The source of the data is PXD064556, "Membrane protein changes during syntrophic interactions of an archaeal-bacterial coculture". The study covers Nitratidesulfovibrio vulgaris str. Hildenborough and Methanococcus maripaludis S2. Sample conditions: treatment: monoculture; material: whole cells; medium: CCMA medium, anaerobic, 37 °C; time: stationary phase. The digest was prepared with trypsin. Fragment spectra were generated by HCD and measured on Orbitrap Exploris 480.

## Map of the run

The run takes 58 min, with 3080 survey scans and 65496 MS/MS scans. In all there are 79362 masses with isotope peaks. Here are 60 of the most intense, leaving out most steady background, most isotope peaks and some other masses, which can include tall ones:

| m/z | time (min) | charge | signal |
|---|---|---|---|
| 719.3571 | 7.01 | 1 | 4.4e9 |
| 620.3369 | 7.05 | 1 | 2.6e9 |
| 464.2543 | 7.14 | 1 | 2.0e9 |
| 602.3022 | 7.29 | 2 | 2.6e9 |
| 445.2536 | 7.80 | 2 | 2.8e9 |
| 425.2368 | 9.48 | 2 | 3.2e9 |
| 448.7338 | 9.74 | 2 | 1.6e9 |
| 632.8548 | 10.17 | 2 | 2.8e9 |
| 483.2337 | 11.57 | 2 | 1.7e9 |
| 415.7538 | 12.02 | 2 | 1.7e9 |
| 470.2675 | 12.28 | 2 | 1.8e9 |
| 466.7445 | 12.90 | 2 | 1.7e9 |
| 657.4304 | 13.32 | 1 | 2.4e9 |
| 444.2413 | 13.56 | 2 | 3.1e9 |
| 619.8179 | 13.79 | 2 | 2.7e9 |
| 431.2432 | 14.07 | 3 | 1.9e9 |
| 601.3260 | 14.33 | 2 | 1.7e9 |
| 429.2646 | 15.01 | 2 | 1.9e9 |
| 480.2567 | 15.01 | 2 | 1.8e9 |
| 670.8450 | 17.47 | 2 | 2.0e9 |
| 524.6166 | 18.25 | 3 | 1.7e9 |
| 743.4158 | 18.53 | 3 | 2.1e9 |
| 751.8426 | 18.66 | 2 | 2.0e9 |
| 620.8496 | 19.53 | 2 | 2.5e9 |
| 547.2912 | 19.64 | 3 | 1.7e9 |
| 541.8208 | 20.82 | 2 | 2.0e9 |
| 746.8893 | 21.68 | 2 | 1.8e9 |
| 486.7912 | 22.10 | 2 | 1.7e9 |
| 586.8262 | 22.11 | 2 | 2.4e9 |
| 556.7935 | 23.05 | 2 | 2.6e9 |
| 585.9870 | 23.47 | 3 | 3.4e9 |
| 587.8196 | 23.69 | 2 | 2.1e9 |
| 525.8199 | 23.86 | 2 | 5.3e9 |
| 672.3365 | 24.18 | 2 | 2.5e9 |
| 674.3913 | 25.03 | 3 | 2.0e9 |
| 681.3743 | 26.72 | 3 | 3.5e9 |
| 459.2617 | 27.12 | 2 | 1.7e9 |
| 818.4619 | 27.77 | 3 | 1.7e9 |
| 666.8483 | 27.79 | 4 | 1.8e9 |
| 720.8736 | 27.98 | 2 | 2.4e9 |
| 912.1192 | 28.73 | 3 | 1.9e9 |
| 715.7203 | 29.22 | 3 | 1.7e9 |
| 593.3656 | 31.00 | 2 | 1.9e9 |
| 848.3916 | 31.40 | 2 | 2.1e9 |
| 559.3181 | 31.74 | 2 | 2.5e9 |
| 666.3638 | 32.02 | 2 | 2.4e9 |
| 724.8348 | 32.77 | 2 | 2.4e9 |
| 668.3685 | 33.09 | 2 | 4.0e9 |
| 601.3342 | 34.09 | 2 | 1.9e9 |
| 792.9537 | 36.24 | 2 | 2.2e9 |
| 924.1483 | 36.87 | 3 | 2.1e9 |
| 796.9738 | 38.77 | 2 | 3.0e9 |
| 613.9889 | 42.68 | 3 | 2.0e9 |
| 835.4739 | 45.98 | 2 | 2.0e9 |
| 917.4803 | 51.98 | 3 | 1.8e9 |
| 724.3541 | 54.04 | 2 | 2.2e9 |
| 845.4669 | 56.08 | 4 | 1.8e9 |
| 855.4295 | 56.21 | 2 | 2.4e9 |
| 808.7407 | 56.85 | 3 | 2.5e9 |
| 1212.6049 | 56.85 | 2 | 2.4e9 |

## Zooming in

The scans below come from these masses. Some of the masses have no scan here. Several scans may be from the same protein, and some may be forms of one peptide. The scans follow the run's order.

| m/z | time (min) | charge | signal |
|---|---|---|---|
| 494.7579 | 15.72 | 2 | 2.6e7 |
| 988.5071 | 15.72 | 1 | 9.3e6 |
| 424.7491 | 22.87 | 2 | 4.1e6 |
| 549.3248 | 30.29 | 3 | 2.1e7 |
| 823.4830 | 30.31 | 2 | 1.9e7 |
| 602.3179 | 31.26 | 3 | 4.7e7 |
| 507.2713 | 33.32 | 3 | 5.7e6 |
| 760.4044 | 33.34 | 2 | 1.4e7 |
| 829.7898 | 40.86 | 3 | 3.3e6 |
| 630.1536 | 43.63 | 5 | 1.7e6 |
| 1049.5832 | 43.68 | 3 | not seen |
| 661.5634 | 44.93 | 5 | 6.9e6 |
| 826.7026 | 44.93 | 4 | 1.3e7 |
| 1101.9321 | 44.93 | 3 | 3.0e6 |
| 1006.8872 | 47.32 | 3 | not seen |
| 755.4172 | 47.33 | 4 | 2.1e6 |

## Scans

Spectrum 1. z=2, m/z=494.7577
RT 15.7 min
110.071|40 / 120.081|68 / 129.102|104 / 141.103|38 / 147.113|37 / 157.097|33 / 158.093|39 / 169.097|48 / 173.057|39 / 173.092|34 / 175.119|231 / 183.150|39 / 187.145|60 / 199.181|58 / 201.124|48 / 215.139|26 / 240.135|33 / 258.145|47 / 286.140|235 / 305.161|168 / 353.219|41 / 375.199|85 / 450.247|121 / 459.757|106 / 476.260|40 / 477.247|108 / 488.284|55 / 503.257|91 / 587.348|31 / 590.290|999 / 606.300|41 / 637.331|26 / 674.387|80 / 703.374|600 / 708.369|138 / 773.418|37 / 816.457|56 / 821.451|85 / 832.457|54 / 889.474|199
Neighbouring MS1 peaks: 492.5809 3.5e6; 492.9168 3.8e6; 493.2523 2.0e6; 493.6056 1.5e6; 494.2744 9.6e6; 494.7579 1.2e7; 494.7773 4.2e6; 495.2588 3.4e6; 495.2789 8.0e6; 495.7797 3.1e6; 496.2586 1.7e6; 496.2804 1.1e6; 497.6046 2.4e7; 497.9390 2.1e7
Peak annotations: y(1)-17 = 158.093; b(2) = 173.057; y(1) = 175.119; int. IS = 201.124; a(3) = 258.145; b(3) = 286.140; y(3) = 375.199; y(4) = 503.257; y(5) = 590.290; y(6) = 703.374; y(7) = 816.457
ID: GDIISQAER 0.99
From: ATP binding putative nickel incorporation protein (MMP0271, Q6M0J9)
Further peaks fit a co-eluting peptide: APIAQFSQK/2 at m/z 495.28, with y(1) = 147.113; b(2) = 169.097; b(4) = 353.219; y(5) = 637.331; y(6) = 708.369; y(7) = 821.451

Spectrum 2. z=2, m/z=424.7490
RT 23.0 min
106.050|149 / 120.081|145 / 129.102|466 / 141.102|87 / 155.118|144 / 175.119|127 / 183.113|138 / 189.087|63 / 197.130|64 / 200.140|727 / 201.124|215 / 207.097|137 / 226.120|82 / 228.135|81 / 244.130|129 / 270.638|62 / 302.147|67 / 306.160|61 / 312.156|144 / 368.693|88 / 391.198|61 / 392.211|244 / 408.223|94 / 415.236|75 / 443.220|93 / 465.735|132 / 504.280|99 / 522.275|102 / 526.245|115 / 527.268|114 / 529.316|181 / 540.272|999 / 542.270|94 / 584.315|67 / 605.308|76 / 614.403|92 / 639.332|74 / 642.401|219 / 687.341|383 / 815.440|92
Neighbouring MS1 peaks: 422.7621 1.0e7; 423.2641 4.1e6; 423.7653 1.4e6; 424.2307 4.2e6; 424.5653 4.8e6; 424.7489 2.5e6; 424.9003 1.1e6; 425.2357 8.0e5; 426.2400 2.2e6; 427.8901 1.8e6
Peak annotations: y(1) = 106.050; immonium F = 120.081; b(4)-17(2+) = 183.113; y(2)-18 = 189.087; y(2) = 207.097; b(5) = 529.316; a(6) = 614.403; b(6) = 642.401
ID: KVGPFLTS 0.60
From: ATP binding putative nickel incorporation protein (MMP0271, Q6M0J9), if the peptide is right

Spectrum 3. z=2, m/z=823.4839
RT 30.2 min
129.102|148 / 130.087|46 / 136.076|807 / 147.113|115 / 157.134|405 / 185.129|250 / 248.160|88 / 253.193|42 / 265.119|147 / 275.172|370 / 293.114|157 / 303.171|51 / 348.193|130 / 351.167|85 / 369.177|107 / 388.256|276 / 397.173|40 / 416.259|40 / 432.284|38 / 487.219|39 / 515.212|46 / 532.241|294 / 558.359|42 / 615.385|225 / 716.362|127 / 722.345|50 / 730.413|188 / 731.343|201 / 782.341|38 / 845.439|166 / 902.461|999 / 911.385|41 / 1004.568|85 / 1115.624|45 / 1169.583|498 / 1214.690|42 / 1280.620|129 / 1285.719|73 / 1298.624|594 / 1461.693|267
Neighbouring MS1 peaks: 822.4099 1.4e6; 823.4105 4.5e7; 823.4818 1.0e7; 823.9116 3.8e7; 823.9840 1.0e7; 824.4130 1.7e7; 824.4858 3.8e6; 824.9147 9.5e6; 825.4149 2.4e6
Peak annotations: y(1)-18 = 129.102; y(1)-17 = 130.087; y(1) = 147.113; y(2) = 248.160; y(4) = 432.284; y(10) = 1004.568; b(11) = 1115.624; b(12) = 1214.690; b(13) = 1285.719
ID: KVGPFLTSADVVAITK 0.90
From: ATP binding putative nickel incorporation protein (MMP0271, Q6M0J9)

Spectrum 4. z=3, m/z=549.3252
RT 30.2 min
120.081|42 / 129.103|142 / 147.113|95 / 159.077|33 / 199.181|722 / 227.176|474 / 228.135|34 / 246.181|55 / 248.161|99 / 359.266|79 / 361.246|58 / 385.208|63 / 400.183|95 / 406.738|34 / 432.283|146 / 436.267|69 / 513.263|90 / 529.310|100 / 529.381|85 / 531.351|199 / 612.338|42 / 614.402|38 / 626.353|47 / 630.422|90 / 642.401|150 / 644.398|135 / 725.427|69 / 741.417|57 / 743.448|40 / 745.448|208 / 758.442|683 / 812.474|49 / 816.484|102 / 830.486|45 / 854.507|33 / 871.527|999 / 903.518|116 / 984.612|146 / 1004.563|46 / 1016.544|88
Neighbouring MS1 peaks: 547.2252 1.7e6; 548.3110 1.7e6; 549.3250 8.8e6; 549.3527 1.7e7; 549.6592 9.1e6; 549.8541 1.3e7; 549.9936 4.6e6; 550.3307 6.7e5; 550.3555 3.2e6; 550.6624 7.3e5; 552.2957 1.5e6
Same neutral mass as scan 3, at another charge and at about the same time. Recurring here: scan 3's y(1), y(2), y(4) and y(10).
Peak annotations: immonium F = 120.081; y(1)-18 = 129.103; y(1) = 147.113; y(2) = 248.161; y(3) = 361.246; int. ADVV = 385.208; b(8)-18(2+) = 406.738; y(4) = 432.283; b(5) = 529.310; y(5) = 531.351; a(6) = 614.402; y(6) = 630.422; b(6) = 642.401; b(15)-18(2+) = 741.417; b(7) = 743.448; y(7) = 745.448; b(8)-18 = 812.474; y(8) = 816.484; b(8) = 830.486; y(9) = 903.518; y(10) = 1004.563; b(10) = 1016.544
ID: KVGPFLTSADVVAITK 0.99
From: ATP binding putative nickel incorporation protein (MMP0271, Q6M0J9)
Further peaks fit a co-eluting peptide: LLINDGIIVK/2 at m/z 549.35, with b(2) = 227.176; y(2) = 246.181; y(3) = 359.266; b(6) = 626.353; y(6) = 644.398; y(7) = 758.442; y(8) = 871.527; y(9) = 984.612

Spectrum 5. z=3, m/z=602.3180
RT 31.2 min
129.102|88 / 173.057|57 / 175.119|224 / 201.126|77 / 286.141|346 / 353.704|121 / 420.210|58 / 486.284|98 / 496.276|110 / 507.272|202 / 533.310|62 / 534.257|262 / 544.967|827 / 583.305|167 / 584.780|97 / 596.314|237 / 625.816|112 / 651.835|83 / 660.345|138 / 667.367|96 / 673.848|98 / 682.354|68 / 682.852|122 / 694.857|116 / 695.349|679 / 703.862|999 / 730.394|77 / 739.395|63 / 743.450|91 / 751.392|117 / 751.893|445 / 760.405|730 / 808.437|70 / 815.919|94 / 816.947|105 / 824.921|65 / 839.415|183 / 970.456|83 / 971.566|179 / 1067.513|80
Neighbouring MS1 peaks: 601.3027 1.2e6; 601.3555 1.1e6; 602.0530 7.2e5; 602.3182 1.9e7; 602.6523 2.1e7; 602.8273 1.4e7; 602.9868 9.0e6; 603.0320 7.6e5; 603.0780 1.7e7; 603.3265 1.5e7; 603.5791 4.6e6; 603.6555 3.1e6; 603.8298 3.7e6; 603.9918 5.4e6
Compared with scan 1, this peptide measures about 816.43 Da heavier. Recurring here: scan 1's b(2), b(3) and y(1).
Peak annotations: b(2) = 173.057; y(1) = 175.119; int. IS = 201.126; b(3) = 286.141; y(5)(2+) = 353.704; y(7)(2+) = 496.276; y(12)(3+) = 507.272; y(13)(3+) = 544.967; y(14)(3+) = 583.305; y(9)(2+) = 596.314; y(10)-17(2+) = 651.835; y(10)(2+) = 660.345; y(11)-18(2+) = 694.857; y(11)-17(2+) = 695.349; y(11)(2+) = 703.862; b(13)(2+) = 751.392; y(12)-17(2+) = 751.893; y(12)(2+) = 760.405; y(13)-17(2+) = 808.437; b(14)(2+) = 815.919; y(13)(2+) = 816.947
ID: GDIISQAEREVFRER 0.99
From: ATP binding putative nickel incorporation protein (MMP0271, Q6M0J9)

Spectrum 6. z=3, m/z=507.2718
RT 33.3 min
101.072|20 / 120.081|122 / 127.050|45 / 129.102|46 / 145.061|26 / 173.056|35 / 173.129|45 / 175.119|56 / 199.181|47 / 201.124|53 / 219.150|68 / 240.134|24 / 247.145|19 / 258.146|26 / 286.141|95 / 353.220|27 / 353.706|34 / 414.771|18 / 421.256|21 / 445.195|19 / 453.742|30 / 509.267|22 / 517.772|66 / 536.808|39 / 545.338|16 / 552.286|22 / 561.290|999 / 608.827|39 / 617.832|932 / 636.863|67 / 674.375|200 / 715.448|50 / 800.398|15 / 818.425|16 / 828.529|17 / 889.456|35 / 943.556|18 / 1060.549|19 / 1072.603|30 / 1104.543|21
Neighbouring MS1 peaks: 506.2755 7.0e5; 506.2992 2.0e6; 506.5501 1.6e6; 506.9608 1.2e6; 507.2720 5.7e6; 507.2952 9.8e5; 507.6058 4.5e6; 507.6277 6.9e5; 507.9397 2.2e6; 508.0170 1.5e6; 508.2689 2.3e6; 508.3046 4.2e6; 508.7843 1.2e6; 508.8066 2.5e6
Compared with scan 5, the neutral mass is about 285.14 Da lighter. Recurring here: scan 5's b(2), b(3) and y(1). Shifted by that mass, divided by the ion's charge: scan 5's y(7)(2+) to 353.706 (y(5)(2+) here), y(9)(2+) to 453.742 (y(7)(2+) here), y(10)(2+) to 517.772 (y(8)(2+) here), y(11)(2+) to 561.290 (y(9)(2+) here), y(12)(2+) to 617.832 (y(10)(2+) here).
Peak annotations: immonium Q = 101.072; immonium F = 120.081; a(2) = 145.061; b(2) = 173.056; int. IS-28 = 173.129; y(1) = 175.119; int. IS = 201.124; int. VF-28 = 219.150; int. VF = 247.145; a(3) = 258.146; b(3) = 286.141; y(5)(2+) = 353.706; y(3) = 421.256; y(7)(2+) = 453.742; y(8)-17(2+) = 509.267; y(8)(2+) = 517.772; y(9)-18(2+) = 552.286; y(9)(2+) = 561.290; y(10)-18(2+) = 608.827; y(10)(2+) = 617.832; y(11)(2+) = 674.375; y(6)-17 = 818.425; y(7)-17 = 889.456; y(9)-17 = 1104.543
ID: GDIISQAEREVFR 0.99
From: ATP binding putative nickel incorporation protein (MMP0271, Q6M0J9)

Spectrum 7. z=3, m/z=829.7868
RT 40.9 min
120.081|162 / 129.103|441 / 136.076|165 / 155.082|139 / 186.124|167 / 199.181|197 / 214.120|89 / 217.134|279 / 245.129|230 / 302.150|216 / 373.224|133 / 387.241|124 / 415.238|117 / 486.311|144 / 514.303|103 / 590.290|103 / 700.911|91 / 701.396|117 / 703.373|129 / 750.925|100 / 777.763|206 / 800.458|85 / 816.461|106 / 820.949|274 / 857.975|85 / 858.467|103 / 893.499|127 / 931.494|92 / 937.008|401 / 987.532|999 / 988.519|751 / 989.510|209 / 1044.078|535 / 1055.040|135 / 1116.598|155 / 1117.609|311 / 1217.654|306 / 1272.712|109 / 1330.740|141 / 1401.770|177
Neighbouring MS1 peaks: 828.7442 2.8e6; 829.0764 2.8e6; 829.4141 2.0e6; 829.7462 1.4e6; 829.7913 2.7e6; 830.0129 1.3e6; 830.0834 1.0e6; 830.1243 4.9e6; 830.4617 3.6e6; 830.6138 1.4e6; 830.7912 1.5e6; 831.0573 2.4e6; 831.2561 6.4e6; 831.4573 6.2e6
Relative to scan 1, this peptide measures about 1498.84 Da heavier. Shared peaks include scan 1's y(5), y(6) and y(7).
Peak annotations: immonium F = 120.081; a(2) = 129.103; int. GP = 155.082; int. KG = 186.124; int. PF-28 = 217.134; int. PF = 245.129; int. GPF = 302.150; int. GPFL = 415.238; a(5) = 486.311; b(5) = 514.303; y(5) = 590.290; y(13)(2+) = 701.396; y(6) = 703.373; y(14)(2+) = 750.925; y(22)(3+) = 777.763; y(15)(2+) = 800.458; y(7) = 816.461; y(16)(2+) = 857.975; y(17)(2+) = 893.499; y(8) = 931.494; y(18)(2+) = 937.008; b(10) = 987.532; y(9) = 988.519; y(20)(2+) = 1044.078; y(10) = 1116.598; y(21)(2+) = 1117.609; y(11) = 1217.654; y(12) = 1330.740; y(13) = 1401.770
ID: VGPFLTSADVVAITKGDIISQAER 0.99
From: ATP binding putative nickel incorporation protein (MMP0271, Q6M0J9)

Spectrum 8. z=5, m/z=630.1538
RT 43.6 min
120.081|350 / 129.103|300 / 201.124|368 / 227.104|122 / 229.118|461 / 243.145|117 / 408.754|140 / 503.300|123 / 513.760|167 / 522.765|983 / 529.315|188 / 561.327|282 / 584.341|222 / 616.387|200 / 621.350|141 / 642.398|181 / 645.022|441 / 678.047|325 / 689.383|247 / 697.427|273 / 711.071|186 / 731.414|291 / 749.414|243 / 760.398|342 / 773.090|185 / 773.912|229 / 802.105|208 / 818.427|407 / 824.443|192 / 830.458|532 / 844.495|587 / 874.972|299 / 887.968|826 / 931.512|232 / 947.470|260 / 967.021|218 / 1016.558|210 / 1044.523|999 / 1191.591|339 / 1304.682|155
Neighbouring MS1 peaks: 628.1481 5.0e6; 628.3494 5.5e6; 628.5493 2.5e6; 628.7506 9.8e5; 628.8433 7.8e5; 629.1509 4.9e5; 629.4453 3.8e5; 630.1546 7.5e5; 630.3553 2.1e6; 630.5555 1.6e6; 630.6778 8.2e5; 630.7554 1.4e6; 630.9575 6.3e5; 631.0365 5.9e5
Relative to scan 4, this peptide measures about 1500.78 Da heavier. The peaks in common include scan 4's b(5), b(6) and b(10).
Peak annotations: immonium F = 120.081; b(5) = 529.315; y(16)(3+) = 621.350; b(6) = 642.398; y(17)(3+) = 645.022; y(18)(3+) = 678.047; y(5)-17 = 689.383; y(19)(3+) = 711.071; y(20)(3+) = 749.414; y(13)(2+) = 760.398; y(21)(3+) = 773.090; y(22)(3+) = 802.105; y(6)-17 = 818.427; y(14)(2+) = 824.443; y(15)(2+) = 874.972; y(16)(2+) = 931.512; y(17)(2+) = 967.021; b(10) = 1016.558
ID: KVGPFLTSADVVAITKGDIISQAEREVFR 0.90
From: ATP binding putative nickel incorporation protein (MMP0271, Q6M0J9)

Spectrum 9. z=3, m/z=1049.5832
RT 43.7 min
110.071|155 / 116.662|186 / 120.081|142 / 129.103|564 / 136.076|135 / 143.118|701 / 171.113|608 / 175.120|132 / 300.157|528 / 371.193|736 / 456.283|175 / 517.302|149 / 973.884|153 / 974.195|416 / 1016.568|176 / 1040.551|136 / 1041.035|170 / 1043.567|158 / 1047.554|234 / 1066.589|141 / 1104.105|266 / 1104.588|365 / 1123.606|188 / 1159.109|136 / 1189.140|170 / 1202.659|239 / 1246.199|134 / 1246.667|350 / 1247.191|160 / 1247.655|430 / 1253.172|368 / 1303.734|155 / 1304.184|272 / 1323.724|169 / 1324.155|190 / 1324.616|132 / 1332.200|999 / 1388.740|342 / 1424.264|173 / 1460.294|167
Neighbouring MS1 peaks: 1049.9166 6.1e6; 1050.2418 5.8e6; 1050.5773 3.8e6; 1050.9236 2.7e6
Peak annotations: immonium F = 120.081; y(1) = 175.120; y(18)(2+) = 1016.568; precursor-18(3+) = 1043.567; y(20)(2+) = 1123.606; y(21)(2+) = 1159.109; y(22)(2+) = 1202.659; y(23)(2+) = 1253.172; y(27)(2+) = 1460.294
ID: KVGPFLTSADVVAITKGDIISQAEREVFR 0.90
From: ATP binding putative nickel incorporation protein (MMP0271, Q6M0J9)
Further peaks fit a co-eluting peptide: GIEALGDNGILYLAFSHKPVEEYIELQK/3 at m/z 1049.56, with b(2) = 171.113; b(3) = 300.157; b(4) = 371.193; y(4) = 517.302; y(10) = 1247.655

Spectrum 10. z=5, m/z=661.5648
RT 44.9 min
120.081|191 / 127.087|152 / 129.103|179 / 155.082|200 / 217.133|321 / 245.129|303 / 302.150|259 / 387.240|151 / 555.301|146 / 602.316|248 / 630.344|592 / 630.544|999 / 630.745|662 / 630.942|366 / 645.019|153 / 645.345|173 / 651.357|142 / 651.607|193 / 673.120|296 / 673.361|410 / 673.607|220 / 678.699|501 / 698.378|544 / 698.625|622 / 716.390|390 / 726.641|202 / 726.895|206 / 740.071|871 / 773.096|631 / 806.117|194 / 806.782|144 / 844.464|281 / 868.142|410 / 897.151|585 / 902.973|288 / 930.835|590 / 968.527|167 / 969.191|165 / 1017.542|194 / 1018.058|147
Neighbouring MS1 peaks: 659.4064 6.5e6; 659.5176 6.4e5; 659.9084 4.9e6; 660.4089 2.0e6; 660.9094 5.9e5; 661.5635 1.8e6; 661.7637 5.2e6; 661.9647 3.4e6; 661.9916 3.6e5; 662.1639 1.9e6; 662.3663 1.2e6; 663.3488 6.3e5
Peak annotations: immonium F = 120.081; int. GP-28 = 127.087; a(2) = 129.103; int. GP = 155.082; int. PF-28 = 217.133; int. PF = 245.129; int. GPF = 302.150; y(15)(3+) = 602.316; y(28)(5+) = 630.344; y(28)(5+) 13C = 630.544; y(28)(5+) 13C2 = 630.745; y(28)(5+) 13C3 = 630.942; y(16)(3+) = 645.019; y(17)(3+) = 678.699; y(18)(3+) = 716.390; y(19)(3+) = 740.071; y(20)(3+) = 773.096; y(21)(3+) = 806.117; y(22)(3+) = 844.464; y(23)(3+) = 868.142; y(24)(3+) = 897.151; y(15)(2+) = 902.973; y(25)(3+) = 930.835; y(26)(3+) = 968.527; y(17)(2+) = 1017.542
ID: VGPFLTSADVVAITKGDIISQAEREVFRER 0.90
From: ATP binding putative nickel incorporation protein (MMP0271, Q6M0J9)

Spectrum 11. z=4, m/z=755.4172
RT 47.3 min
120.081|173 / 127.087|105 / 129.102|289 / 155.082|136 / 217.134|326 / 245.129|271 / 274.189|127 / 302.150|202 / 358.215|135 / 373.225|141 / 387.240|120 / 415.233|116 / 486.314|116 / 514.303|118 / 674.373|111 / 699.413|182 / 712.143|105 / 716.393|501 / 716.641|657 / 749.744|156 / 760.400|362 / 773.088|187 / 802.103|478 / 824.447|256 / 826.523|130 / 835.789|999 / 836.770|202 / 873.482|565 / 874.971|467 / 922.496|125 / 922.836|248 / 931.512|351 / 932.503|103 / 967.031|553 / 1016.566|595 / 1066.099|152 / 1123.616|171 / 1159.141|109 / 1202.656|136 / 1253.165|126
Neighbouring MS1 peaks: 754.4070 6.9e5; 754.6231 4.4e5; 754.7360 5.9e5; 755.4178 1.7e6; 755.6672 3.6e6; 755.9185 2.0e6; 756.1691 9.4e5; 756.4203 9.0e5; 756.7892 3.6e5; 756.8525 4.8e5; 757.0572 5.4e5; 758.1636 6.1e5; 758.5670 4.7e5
Relative to scan 9, this peptide measures about 128.09 Da lighter. Shared peaks include scan 9's y(18)(2+), y(20)(2+), y(22)(2+) and y(23)(2+).
Peak annotations: immonium F = 120.081; int. GP-28 = 127.087; a(2) = 129.102; int. GP = 155.082; int. PF-28 = 217.134; int. PF = 245.129; int. GPF = 302.150; int. PFL = 358.215; int. GPFL = 415.233; b(5) = 514.303; y(11)(2+) = 674.373; y(26)(4+) = 716.393; y(26)(4+) 13C = 716.641; y(13)(2+) = 760.400; y(21)(3+) = 773.088; y(22)(3+) = 802.103; y(14)(2+) = 824.447; y(23)(3+) = 835.789; y(24)(3+) = 873.482; y(15)(2+) = 874.971; y(25)(3+) = 922.496; y(25)(3+) 13C = 922.836; y(16)(2+) = 931.512; y(17)(2+) = 967.031; y(18)(2+) = 1016.566; y(19)(2+) = 1066.099; y(20)(2+) = 1123.616; y(21)(2+) = 1159.141; y(22)(2+) = 1202.656; y(23)(2+) = 1253.165
ID: VGPFLTSADVVAITKGDIISQAEREVFR 0.99
From: ATP binding putative nickel incorporation protein (MMP0271, Q6M0J9)

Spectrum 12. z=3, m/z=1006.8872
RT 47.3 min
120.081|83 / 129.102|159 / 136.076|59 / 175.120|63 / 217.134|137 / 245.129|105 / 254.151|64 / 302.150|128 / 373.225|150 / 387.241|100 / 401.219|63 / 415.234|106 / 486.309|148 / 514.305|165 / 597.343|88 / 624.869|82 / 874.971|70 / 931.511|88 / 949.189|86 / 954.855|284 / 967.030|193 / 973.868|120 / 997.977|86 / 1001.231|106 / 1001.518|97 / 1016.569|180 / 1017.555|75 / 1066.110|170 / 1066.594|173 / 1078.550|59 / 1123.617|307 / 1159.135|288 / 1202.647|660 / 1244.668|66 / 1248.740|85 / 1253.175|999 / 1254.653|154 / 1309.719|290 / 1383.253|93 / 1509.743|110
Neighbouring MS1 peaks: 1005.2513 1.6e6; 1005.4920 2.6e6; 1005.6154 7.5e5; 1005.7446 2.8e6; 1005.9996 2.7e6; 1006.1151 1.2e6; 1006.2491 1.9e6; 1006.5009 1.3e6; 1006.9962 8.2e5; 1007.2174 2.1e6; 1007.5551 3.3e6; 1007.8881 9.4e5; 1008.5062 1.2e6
Same neutral mass as scan 11, at another charge and at about the same time. Recurring here: scan 11's y(16)(2+), y(17)(2+), y(18)(2+), y(19)(2+), y(20)(2+), y(21)(2+), y(22)(2+) and y(23)(2+).
Peak annotations: immonium F = 120.081; a(2) = 129.102; y(1) = 175.120; int. PF-28 = 217.134; int. PF = 245.129; b(3) = 254.151; int. GPF = 302.150; a(4) = 373.225; b(4) = 401.219; int. GPFL = 415.234; a(5) = 486.309; b(5) = 514.305; b(6)-18 = 597.343; y(15)(2+) = 874.971; y(16)(2+) = 931.511; y(26)(3+) = 954.855; y(17)(2+) = 967.030; y(27)(3+) = 973.868; y(18)(2+) = 1016.569; y(19)(2+) = 1066.110; y(20)(2+) = 1123.617; y(21)(2+) = 1159.135; y(22)(2+) = 1202.647; y(23)-17(2+) = 1244.668; y(23)(2+) = 1253.175; y(24)(2+) = 1309.719; y(25)(2+) = 1383.253
ID: VGPFLTSADVVAITKGDIISQAEREVFR 0.90
From: ATP binding putative nickel incorporation protein (MMP0271, Q6M0J9)

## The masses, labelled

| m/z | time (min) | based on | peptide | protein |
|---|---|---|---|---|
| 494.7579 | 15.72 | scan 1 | GDIISQAER | ATP binding putative nickel incorporation protein (Q6M0J9) |
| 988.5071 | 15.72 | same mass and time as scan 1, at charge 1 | GDIISQAER | ATP binding putative nickel incorporation protein (Q6M0J9) |
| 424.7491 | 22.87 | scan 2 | KVGPFLTS (uncertain) | ATP binding putative nickel incorporation protein (Q6M0J9), if the peptide is right |
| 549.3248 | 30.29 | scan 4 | KVGPFLTSADVVAITK | ATP binding putative nickel incorporation protein (Q6M0J9) |
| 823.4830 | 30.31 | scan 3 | KVGPFLTSADVVAITK | ATP binding putative nickel incorporation protein (Q6M0J9) |
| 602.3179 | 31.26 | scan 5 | GDIISQAEREVFRER | ATP binding putative nickel incorporation protein (Q6M0J9) |
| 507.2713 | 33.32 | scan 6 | GDIISQAEREVFR | ATP binding putative nickel incorporation protein (Q6M0J9) |
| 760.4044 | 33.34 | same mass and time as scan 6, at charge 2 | GDIISQAEREVFR | ATP binding putative nickel incorporation protein (Q6M0J9) |
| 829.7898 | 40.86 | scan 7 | VGPFLTSADVVAITKGDIISQAER | ATP binding putative nickel incorporation protein (Q6M0J9) |
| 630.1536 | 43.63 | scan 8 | KVGPFLTSADVVAITKGDIISQAEREVFR | ATP binding putative nickel incorporation protein (Q6M0J9) |
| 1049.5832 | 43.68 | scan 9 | KVGPFLTSADVVAITKGDIISQAEREVFR | ATP binding putative nickel incorporation protein (Q6M0J9) |
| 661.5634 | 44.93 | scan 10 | VGPFLTSADVVAITKGDIISQAEREVFRER | ATP binding putative nickel incorporation protein (Q6M0J9) |
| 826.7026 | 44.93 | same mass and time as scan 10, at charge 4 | VGPFLTSADVVAITKGDIISQAEREVFRER | ATP binding putative nickel incorporation protein (Q6M0J9) |
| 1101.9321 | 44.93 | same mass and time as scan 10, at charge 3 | VGPFLTSADVVAITKGDIISQAEREVFRER | ATP binding putative nickel incorporation protein (Q6M0J9) |
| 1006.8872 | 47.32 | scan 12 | VGPFLTSADVVAITKGDIISQAEREVFR | ATP binding putative nickel incorporation protein (Q6M0J9) |
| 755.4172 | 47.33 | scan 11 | VGPFLTSADVVAITKGDIISQAEREVFR | ATP binding putative nickel incorporation protein (Q6M0J9) |

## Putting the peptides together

- Scans 1, 3, 4, 5, 6, 7, 8, 9, 10, 11 and 12: 8 peptides of ATP binding putative nickel incorporation protein (MMP0271, Q6M0J9). These scans cover residues 121-151 of its 232 residues. Scan 2 may belong here too.